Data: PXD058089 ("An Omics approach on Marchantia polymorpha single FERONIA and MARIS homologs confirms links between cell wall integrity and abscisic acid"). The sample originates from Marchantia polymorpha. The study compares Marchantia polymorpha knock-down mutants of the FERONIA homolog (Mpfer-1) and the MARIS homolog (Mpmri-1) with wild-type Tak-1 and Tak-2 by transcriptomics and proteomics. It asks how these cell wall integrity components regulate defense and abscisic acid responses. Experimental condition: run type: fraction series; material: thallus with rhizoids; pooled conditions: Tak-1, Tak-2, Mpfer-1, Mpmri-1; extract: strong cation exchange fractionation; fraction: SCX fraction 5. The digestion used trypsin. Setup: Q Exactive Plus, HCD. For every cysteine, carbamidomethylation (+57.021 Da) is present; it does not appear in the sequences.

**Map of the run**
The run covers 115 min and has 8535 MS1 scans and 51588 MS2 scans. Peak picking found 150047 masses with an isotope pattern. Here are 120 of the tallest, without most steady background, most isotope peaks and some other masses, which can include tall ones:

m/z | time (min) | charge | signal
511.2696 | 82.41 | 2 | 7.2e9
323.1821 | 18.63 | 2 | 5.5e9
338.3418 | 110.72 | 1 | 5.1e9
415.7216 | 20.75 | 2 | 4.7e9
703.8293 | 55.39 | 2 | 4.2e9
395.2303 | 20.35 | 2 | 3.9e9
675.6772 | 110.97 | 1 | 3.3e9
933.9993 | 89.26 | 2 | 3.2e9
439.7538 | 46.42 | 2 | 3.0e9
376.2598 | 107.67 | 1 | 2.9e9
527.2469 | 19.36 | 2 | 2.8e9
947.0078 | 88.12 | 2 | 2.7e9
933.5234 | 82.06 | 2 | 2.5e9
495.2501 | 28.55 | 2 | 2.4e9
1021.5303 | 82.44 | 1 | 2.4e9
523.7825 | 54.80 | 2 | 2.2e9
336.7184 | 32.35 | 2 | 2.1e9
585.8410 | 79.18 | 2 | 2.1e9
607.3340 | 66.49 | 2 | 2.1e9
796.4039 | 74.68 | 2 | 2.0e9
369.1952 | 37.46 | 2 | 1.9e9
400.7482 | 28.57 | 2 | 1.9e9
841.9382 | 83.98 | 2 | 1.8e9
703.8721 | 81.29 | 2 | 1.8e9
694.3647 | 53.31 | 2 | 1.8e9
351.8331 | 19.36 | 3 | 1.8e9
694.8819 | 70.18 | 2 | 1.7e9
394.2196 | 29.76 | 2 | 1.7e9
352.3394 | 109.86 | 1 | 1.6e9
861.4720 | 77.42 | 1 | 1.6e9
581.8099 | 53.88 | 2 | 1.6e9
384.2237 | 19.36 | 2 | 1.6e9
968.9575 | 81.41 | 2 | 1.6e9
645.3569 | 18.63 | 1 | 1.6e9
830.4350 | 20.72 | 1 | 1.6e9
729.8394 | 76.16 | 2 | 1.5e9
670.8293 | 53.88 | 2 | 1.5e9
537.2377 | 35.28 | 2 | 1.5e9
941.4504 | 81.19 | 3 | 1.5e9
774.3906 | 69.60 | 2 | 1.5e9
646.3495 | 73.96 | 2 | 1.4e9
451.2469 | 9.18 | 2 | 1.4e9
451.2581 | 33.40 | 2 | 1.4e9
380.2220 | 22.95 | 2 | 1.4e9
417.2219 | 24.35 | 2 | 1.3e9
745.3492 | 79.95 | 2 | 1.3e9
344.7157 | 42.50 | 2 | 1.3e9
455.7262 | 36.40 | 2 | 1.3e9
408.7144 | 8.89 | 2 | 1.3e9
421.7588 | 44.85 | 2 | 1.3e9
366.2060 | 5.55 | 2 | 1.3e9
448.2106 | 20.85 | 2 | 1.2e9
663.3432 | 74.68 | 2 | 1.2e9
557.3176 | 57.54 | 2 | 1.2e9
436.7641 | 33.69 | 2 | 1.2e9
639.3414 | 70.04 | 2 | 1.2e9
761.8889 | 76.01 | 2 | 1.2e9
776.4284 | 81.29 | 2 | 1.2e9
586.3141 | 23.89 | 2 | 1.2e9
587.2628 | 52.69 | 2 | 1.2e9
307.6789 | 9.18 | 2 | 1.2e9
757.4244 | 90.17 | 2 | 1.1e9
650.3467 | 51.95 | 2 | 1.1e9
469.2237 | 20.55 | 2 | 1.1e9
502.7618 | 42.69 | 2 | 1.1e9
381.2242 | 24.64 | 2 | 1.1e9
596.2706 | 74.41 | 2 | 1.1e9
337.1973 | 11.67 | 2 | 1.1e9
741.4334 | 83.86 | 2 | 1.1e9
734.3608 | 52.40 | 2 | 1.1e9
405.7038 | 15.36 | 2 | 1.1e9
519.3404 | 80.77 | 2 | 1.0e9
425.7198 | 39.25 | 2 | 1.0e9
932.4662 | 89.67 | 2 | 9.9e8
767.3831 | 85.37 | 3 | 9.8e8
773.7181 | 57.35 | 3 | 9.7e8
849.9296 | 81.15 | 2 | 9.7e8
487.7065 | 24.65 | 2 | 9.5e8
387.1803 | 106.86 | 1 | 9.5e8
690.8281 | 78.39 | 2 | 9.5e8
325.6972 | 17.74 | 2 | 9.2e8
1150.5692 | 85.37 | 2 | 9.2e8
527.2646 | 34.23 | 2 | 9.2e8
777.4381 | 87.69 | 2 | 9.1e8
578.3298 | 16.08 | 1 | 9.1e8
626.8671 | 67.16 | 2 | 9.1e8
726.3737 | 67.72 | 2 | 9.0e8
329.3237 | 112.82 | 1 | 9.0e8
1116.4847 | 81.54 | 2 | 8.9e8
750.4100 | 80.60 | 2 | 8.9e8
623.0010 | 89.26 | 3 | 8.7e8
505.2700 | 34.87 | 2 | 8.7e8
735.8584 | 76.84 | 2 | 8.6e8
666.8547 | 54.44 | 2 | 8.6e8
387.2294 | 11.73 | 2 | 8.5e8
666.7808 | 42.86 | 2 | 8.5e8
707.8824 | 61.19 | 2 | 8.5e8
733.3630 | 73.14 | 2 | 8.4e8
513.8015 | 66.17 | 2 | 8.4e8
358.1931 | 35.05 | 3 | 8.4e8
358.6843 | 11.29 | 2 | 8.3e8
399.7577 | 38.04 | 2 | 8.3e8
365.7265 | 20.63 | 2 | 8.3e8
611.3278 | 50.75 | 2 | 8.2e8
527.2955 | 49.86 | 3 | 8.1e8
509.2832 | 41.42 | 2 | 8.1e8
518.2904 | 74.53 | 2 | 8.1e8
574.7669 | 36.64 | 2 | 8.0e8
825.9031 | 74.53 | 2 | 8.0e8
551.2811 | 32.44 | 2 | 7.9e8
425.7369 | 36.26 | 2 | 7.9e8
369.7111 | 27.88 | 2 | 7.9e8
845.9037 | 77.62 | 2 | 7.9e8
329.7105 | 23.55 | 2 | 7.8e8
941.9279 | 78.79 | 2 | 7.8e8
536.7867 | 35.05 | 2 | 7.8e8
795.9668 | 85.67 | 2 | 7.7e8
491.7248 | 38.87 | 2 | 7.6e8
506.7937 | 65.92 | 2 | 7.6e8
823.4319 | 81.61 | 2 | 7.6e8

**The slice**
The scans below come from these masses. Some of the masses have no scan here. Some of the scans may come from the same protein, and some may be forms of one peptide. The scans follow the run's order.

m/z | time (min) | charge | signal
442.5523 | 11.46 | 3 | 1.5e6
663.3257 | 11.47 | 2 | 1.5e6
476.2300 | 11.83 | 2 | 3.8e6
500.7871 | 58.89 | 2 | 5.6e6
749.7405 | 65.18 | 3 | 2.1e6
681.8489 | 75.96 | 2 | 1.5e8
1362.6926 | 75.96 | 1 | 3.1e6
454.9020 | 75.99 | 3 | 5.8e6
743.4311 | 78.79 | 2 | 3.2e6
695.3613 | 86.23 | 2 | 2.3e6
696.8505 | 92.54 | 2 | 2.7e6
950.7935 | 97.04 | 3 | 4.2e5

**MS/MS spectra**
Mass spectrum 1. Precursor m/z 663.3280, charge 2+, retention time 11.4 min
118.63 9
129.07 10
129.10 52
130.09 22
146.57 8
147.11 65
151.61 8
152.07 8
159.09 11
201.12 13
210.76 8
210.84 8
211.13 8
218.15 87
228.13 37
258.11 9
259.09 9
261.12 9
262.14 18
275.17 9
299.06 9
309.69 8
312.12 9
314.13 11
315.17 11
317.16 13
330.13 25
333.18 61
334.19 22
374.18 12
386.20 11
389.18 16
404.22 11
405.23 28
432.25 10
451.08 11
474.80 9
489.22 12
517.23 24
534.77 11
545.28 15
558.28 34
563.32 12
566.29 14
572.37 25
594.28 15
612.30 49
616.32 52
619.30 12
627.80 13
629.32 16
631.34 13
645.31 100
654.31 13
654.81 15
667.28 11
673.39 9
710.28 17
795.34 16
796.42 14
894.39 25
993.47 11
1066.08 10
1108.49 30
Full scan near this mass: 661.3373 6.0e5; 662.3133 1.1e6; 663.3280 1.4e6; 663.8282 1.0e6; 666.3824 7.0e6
Proposed sequence: AGESANHQVVDAK [high]
Fragment matches: 218.15 [y2] | 147.11 [y1] | 333.18 [y3] | 129.10 [y1-H2O] | 1108.49 [b11] | 894.39 [b9] | 130.09 [y1-NH3] | 795.34 [b8] | 654.81 [prec-NH3++] | 796.42 [y7] | 627.80 [y12++] | 201.12 [y2-NH3] | 619.30 [y12-NH3++] | 315.17 [y3-H2O] | 993.47 [b10] | 534.77 [y10++] | 667.28 [b7] | 129.07 [b2] | 432.25 [y4] | 258.11 [b3]

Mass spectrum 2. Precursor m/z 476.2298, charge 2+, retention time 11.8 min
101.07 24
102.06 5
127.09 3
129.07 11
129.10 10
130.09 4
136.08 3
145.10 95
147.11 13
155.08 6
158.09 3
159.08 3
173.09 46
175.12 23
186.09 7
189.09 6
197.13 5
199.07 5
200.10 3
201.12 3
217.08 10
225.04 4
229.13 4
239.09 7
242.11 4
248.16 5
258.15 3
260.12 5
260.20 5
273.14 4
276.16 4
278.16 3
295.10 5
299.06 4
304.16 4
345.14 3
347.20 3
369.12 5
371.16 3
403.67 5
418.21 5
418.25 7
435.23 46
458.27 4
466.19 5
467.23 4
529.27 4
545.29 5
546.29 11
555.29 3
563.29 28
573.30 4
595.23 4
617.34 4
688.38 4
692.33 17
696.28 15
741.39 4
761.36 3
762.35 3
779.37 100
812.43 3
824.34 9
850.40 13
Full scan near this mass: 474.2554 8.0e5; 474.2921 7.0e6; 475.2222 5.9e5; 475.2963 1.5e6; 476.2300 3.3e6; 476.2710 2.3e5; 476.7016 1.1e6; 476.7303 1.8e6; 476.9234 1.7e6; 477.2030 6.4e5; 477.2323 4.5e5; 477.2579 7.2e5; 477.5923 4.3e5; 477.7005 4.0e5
Proposed sequence: TASEQPYR [high]
Fragment matches: 779.37 [y6] | 145.10 [a2] | 435.23 [y3] | 173.09 [b2] | 563.29 [y4] | 101.07 [imm. Q] | 175.12 [y1] | 692.33 [y5] | 850.40 [y7] | 217.08 [internal SE] | 189.09 [internal SE-CO] | 155.08 [b2-H2O] | 102.06 [imm. E] | 260.12 [b3] | 199.07 [internal SE-H2O] | 545.29 [y4-H2O] | 418.21 [y3-NH3] | 242.11 [b3-H2O] | 467.23 [prec-H2O++] | 345.14 [internal SEQ] | 762.35 [y6-NH3] | 158.09 [y1-NH3] | 159.08 [internal AS] | 371.16 [b4-H2O] | 136.08 [imm. Y]
Likely interfering peptide: KSQQTPAAAQATAR [z=3] - 347.20 [y3] | 573.30 [b5] | 617.34 [y6] | 688.38 [y7] | 741.39 [b7] | 812.43 [b8]

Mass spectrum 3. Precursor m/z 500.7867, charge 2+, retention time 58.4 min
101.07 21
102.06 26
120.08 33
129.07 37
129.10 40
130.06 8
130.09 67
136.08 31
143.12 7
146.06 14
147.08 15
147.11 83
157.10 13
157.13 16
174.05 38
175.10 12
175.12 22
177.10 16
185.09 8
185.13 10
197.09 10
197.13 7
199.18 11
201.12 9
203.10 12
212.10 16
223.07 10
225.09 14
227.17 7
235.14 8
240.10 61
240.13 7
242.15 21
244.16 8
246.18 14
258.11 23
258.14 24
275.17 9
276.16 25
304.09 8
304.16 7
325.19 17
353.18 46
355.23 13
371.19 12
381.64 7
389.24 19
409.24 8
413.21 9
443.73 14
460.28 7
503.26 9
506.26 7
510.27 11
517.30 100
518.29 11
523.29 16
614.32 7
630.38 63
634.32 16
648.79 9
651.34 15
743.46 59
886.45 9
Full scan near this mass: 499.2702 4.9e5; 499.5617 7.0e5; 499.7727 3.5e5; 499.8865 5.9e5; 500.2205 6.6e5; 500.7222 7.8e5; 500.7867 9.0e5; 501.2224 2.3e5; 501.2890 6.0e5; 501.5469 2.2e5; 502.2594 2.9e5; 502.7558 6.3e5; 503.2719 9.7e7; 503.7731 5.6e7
Proposed sequence: EQLLGAIEK [high]
Fragment matches: 517.30 [y5] | 147.11 [y1] | 130.09 [y1-NH3] | 630.38 [y6] | 240.10 [b2-H2O] | 743.46 [y7] | 353.18 [b3-H2O] | 129.10 [y1-H2O] | 129.07 [internal GA] | 102.06 [a1] | 276.16 [y2] | 258.14 [y2-H2O] | 258.11 [b2] | 101.07 [imm. Q] | 242.15 [internal QL] | 389.24 [y3] | 523.29 [b5-H2O] | 157.13 [internal AI-CO] | 355.23 [internal QLL] | 371.19 [b3] | 199.18 [internal LL-CO] | 185.13 [internal AI] | 460.28 [y4] | 227.17 [internal LL]

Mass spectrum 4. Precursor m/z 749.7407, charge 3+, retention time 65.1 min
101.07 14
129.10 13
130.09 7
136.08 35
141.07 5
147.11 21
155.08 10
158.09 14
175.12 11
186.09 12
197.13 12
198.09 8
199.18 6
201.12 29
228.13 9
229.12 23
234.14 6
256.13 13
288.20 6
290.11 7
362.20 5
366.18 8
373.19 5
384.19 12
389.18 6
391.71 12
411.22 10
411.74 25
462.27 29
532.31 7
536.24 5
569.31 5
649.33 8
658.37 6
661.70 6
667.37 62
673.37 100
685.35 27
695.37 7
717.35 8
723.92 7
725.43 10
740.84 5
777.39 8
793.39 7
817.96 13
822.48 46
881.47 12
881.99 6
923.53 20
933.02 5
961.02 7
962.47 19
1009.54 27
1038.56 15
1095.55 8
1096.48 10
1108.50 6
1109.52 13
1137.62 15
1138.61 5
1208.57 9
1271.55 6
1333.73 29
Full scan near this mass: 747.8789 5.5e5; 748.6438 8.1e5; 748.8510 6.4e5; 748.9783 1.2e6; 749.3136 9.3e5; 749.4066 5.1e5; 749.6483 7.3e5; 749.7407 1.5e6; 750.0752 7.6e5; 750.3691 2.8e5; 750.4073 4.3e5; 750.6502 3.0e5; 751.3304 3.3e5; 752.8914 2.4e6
Proposed sequence: VEPGTQSTLPVVDTPPRPVEK picked at isotope +1 [high]
Fragment matches: 673.37 [y19+++] | 667.37 [y12++] | 822.48 [y7] | 462.27 [y8++] | 1333.73 [y12] | 201.12 [a2] | 1009.54 [y19++] | 411.74 [y7++] | 229.12 [b2] | 147.11 [y1] | 923.53 [y8] | 1137.62 [y10] | 1038.56 [y9] | 101.07 [imm. Q] | 256.13 [internal PGT] | 129.10 [y1-H2O] | 817.96 [y15++] | 197.13 [internal PV] | 384.19 [internal PGTQ] | 725.43 [y6] | 411.22 [internal PVVD] | 155.08 [internal PG] | 723.92 [y13++] | 130.09 [y1-NH3] | 961.02 [y18++] | 658.37 [y12-H2O++] | 881.99 [y16++] | 569.31 [y10++]

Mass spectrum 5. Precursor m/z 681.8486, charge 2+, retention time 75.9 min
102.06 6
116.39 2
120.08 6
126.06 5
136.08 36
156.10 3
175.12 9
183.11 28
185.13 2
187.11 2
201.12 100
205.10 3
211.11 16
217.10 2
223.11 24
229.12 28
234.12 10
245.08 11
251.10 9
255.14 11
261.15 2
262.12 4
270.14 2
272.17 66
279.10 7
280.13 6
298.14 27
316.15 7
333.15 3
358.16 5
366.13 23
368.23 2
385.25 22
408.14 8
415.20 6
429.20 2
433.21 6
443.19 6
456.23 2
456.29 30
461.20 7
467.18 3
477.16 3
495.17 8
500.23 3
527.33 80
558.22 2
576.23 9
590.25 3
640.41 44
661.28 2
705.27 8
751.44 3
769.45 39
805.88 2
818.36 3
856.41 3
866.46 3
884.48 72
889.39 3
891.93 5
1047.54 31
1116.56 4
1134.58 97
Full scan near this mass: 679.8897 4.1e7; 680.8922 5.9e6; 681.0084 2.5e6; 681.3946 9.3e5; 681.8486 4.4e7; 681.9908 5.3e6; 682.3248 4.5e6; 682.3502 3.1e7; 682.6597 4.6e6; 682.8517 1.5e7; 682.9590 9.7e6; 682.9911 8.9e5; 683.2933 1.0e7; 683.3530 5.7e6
Proposed sequence: EVSYDEIAAIPR [high]
Fragment matches: 201.12 [a2] | 1134.58 [y10] | 527.33 [y5] | 884.48 [y8] | 272.17 [y2] | 640.41 [y6] | 769.45 [y7] | 136.08 [imm. Y] | 1047.54 [y9] | 456.29 [y4] | 229.12 [b2] | 298.14 [b3-H2O] | 223.11 [internal SY-CO] | 366.13 [internal SYD] | 385.25 [y3] | 211.11 [b2-H2O] | 255.14 [y2-NH3] | 245.08 [internal DE] | 576.23 [b5-H2O] | 251.10 [internal SY] | 175.12 [y1] | 495.17 [internal SYDE] | 705.27 [b6-H2O] | 408.14 [internal YDE] | 316.15 [b3] | 461.20 [b4-H2O] | 279.10 [internal YD] | 102.06 [a1] | 358.16 [internal DEI] | 1116.56 [y10-H2O] | 751.44 [y7-H2O] | 818.36 [b7-H2O] | 889.39 [b8-H2O] | 185.13 [internal IA] | 187.11 [internal VS] | 368.23 [y3-NH3] | 429.20 [internal DEIA]

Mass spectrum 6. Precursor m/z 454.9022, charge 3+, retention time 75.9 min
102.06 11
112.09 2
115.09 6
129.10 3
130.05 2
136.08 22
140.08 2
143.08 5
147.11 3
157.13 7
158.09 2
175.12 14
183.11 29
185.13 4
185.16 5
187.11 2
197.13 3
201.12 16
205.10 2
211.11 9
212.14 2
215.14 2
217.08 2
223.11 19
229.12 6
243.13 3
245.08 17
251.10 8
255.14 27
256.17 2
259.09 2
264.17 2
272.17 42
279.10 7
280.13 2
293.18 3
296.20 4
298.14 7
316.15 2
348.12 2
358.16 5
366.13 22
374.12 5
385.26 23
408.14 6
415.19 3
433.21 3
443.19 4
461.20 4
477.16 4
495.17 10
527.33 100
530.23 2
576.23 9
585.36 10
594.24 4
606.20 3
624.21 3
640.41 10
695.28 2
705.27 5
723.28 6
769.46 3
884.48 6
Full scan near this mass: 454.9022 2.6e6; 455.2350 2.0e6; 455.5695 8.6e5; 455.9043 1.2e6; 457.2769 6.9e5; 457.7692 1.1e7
The same neutral mass as scan 5, at another charge and at about the same time. Recurring here: scan 5's b3, y1, y2, y3, y5, y6, y7 and y8.
Proposed sequence: EVSYDEIAAIPR [high]
Fragment matches: 527.33 [y5] | 272.17 [y2] | 255.14 [y2-NH3] | 385.26 [y3] | 366.13 [internal SYD] | 136.08 [imm. Y] | 223.11 [internal SY-CO] | 245.08 [internal DE] | 201.12 [a2] | 175.12 [y1] | 102.06 [a1] | 640.41 [y6] | 495.17 [internal SYDE] | 576.23 [b5-H2O] | 211.11 [b2-H2O] | 251.10 [internal SY] | 279.10 [internal YD] | 298.14 [b3-H2O] | 157.13 [internal IA-CO] | 229.12 [b2] | 408.14 [internal YDE] | 723.28 [b6] | 115.09 [internal AA-CO] | 884.48 [y8] | 143.08 [internal AA] | 358.16 [internal DEI] | 705.27 [b6-H2O] | 594.24 [b5] | 185.13 [internal IA] | 461.20 [b4-H2O] | 769.46 [y7] | 243.13 [internal EI] | 695.28 [a6] | 256.17 [internal IAA] | 348.12 [internal SYD-H2O] | 158.09 [y1-NH3] | 217.08 [internal DE-CO] | 112.09 [imm. R-NH3] | 264.17 [y5++] | 187.11 [internal VS] | 215.14 [internal EI-CO] | 316.15 [b3]

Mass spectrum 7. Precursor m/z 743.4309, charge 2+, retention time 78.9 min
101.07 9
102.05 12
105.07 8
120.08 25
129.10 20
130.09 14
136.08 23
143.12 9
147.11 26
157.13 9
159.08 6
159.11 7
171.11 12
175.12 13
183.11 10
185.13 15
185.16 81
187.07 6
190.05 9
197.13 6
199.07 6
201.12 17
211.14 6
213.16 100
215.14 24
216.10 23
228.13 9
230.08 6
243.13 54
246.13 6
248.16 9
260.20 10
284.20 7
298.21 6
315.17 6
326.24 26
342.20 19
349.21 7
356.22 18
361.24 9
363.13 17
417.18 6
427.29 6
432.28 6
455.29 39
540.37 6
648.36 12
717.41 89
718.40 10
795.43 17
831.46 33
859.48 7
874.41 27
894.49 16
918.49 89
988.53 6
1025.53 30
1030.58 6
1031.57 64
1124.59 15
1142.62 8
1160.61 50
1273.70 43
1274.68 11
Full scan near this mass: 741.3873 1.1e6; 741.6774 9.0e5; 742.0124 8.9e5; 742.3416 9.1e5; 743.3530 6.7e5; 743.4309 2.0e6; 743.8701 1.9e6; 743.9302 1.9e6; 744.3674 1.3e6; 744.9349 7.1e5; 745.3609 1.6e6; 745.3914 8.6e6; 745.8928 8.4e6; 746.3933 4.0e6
Proposed sequence: LVLELSNPSTATLK [high]
Fragment matches: 213.16 [b2] | 717.41 [y7] | 918.49 [y9] | 185.16 [a2] | 1031.57 [y10] | 243.13 [internal LE] | 1160.61 [y11] | 1273.70 [y12] | 455.29 [b4] | 831.46 [y8] | 326.24 [b3] | 147.11 [y1] | 215.14 [internal TL] | 129.10 [y1-H2O] | 342.20 [internal VLE] | 356.22 [internal LEL] | 201.12 [internal LS] | 130.09 [y1-NH3] | 102.05 [imm. E] | 183.11 [internal LS-H2O] | 260.20 [y2] | 361.24 [y3] | 427.29 [a4] | 315.17 [internal LSN] | 432.28 [y4] | 197.13 [internal TL-H2O]
Likely interfering peptide: TNM[Oxidation]VMVFGEITTK [z=2] - 216.10 [b2] | 248.16 [y2] | 349.21 [y3] | 363.13 [b3] | 648.36 [y6] | 894.49 [y8] | 1025.53 [y9] | 1124.59 [y10]

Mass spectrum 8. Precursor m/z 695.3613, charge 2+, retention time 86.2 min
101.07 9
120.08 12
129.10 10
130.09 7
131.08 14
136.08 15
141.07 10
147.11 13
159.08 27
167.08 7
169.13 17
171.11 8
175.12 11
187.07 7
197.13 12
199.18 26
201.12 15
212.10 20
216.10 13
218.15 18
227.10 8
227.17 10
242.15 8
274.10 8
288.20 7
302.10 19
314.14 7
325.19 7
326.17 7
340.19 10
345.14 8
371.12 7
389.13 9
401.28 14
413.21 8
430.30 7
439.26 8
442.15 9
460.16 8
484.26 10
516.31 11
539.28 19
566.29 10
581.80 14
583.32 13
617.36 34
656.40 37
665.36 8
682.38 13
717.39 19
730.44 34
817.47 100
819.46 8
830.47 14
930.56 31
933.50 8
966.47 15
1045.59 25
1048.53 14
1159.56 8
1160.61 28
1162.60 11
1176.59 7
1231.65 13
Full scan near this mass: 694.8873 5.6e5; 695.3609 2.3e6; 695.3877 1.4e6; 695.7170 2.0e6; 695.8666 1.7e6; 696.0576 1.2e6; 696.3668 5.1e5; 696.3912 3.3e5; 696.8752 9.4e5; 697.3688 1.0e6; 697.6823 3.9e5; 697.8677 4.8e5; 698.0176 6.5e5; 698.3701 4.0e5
Proposed sequence: ASADDLSLTDILR [fairly high]
Fragment matches: 817.47 [y7] | 730.44 [y6] | 617.36 [y5] | 930.56 [y8] | 1160.61 [y10] | 159.08 [b2] | 199.18 [internal IL-CO] | 1045.59 [y9] | 212.10 [b3-H2O] | 302.10 [internal ADD] | 201.12 [internal LS] | 401.28 [y3] | 131.08 [a2] | 1231.65 [y11] | 175.12 [y1] | 516.31 [y4] | 141.07 [b2-H2O] | 227.17 [internal IL] | 442.15 [b5-H2O] | 389.13 [internal SADD] | 345.14 [b4] | 274.10 [internal SAD] | 460.16 [b5] | 187.07 [internal AD] | 288.20 [y2]
Likely interfering peptide: VANQAVVLLQDNYPELVAK [z=3] - 147.11 [y1] | 171.11 [b2] | 218.15 [y2] | 413.21 [b4] | 430.30 [y4] | 583.32 [b6] | 656.40 [y6] | 682.38 [b7] | 933.50 [y8] | 1048.53 [y9] | 1176.59 [y10]

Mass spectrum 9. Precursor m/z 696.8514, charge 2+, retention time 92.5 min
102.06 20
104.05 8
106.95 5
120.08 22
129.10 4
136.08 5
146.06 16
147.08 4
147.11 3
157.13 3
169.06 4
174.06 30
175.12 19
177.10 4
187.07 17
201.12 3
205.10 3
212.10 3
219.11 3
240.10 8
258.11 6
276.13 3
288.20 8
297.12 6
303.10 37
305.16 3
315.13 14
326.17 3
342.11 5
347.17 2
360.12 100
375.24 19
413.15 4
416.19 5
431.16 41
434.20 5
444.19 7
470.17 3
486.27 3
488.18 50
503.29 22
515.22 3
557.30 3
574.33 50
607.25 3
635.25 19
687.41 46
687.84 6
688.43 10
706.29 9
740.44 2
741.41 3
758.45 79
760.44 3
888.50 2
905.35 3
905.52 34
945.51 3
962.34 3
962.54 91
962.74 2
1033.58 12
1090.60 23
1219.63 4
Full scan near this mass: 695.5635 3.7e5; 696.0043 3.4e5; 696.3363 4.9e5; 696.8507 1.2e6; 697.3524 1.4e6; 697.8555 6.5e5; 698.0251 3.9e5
Proposed sequence: [Acetyl]-MEGAGFALAQSLR [high]
Fragment matches: 360.12 [b3] | 962.54 [y9] | 758.45 [y7] | 574.33 [y5] | 488.18 [b5] | 687.41 [y6] | 431.16 [b4] | 303.10 [b2] | 905.52 [y8] | 174.06 [b1] | 1090.60 [y11] | 503.29 [y4] | 120.08 [imm. F] | 102.06 [imm. E] | 175.12 [y1] | 635.25 [b6] | 375.24 [y3] | 187.07 [internal EG] | 146.06 [a1] | 315.13 [internal EGAG] | 1033.58 [y10] | 706.29 [b7] | 288.20 [y2] | 240.10 [internal EGA-H2O] | 104.05 [imm. M] | 687.84 [prec-H2O++] | 258.11 [internal EGA] | 342.11 [b3-H2O] | 169.06 [internal EG-H2O] | 413.15 [b4-H2O] | 177.10 [internal GF-CO] | 201.12 [internal SL] | 276.13 [internal AGF] | 205.10 [internal GF] | 470.17 [b5-H2O] | 219.11 [internal FA] | 607.25 [a6] | 945.51 [y9-NH3] | 557.30 [y5-NH3] | 486.27 [y4-NH3] | 888.50 [y8-NH3] | 740.44 [y7-H2O] | 347.17 [internal AGFA]

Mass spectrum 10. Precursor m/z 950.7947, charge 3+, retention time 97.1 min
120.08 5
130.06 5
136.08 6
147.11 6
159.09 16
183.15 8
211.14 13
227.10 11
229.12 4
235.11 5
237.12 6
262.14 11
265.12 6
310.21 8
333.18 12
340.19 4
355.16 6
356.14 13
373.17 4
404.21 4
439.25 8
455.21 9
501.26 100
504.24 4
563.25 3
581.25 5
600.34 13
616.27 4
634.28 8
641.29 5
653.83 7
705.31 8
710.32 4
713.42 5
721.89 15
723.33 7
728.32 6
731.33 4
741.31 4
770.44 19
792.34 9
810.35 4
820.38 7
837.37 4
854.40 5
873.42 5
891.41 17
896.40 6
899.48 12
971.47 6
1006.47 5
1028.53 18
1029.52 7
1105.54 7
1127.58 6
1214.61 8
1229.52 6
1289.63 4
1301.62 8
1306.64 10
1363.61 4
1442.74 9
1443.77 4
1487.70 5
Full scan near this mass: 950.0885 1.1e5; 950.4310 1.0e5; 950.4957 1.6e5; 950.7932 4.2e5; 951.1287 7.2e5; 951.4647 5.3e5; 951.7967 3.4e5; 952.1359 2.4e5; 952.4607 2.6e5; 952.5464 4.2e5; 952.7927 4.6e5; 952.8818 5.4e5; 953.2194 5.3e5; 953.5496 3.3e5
Proposed sequence: TYASSAAASVPEEVWSSVEEGLVPAADK [high]
Fragment matches: 501.26 [y5] | 770.44 [y8] | 1028.53 [y10] | 891.41 [b10-H2O] | 159.09 [imm. W] | 600.34 [y6] | 356.14 [internal PEE] | 333.18 [y3] | 899.48 [y9] | 227.10 [internal PE] | 262.14 [y2] | 455.21 [internal VPEE] | 792.34 [b9-H2O] | 310.21 [internal LVP] | 1214.61 [y12] | 705.31 [b8-H2O] | 634.28 [b7-H2O] | 723.33 [b8] | 237.12 [a2] | 971.47 [y18++] | 355.16 [internal PAAD] | 265.12 [b2] | 147.11 [y1] | 728.32 [internal PEEVWS] | 136.08 [imm. Y] | 1127.58 [y11] | 1487.70 [y14] | 235.11 [internal YA] | 1006.47 [b11] | 641.29 [internal PEEVW] | 581.25 [b6] | 713.42 [y7] | 229.12 [internal EV] | 404.21 [y4] | 810.35 [b9] | 1363.61 [b14] | 563.25 [b6-H2O]

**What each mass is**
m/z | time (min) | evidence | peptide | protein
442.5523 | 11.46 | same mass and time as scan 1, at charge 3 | AGESANHQVVDAK | BHLH domain-containing protein (A0A2R6VWR3)
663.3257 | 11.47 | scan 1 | AGESANHQVVDAK | BHLH domain-containing protein (A0A2R6VWR3)
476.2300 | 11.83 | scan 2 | TASEQPYR | Trafficking protein particle complex subunit 8 (A0AAF6BPJ2)
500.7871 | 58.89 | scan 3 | EQLLGAIEK | BHLH domain-containing protein (A0A2R6VWR3)
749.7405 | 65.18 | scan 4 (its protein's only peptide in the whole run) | VEPGTQSTLPVVDTPPRPVEK picked at isotope +1 | Uncharacterized protein (A0A176W7V3) (rests on one peptide)
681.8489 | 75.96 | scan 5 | EVSYDEIAAIPR | Gamma carbonic anhydrase-like 1, mitochondrial (A0AAF6AN16)
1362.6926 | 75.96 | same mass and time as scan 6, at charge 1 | EVSYDEIAAIPR | Gamma carbonic anhydrase-like 1, mitochondrial (A0AAF6AN16)
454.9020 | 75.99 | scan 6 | EVSYDEIAAIPR | Gamma carbonic anhydrase-like 1, mitochondrial (A0AAF6AN16)
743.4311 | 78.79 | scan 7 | LVLELSNPSTATLK | Trafficking protein particle complex subunit 8 (A0AAF6BPJ2)
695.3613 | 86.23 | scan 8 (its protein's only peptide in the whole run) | ASADDLSLTDILR | Uncharacterized protein (A0A176W7V3) (rests on one peptide)
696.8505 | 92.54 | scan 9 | [Acetyl]-MEGAGFALAQSLR | Trafficking protein particle complex subunit 8 (A0AAF6BPJ2)
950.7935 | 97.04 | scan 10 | TYASSAAASVPEEVWSSVEEGLVPAADK | Trafficking protein particle complex subunit 8 (A0AAF6BPJ2)

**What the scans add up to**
- Scans 1 and 3: 2 peptides of BHLH domain-containing protein (MARPO_YB0018, A0A2R6VWR3). These scans cover residues 469-481 and 702-710 of its 744 residues.
- Scans 2, 7, 9 and 10: 4 peptides of Trafficking protein particle complex subunit 8 (Mp_6g07480, A0AAF6BPJ2). These scans cover residues 1-13, 58-65, 614-641 and 839-852 of its 1428 residues.
- Scans 4 and 8: 2 peptides of Uncharacterized protein (AXG93_1862s1360, A0A176W7V3). These scans cover residues 363-375 and 426-446 of its 599 residues.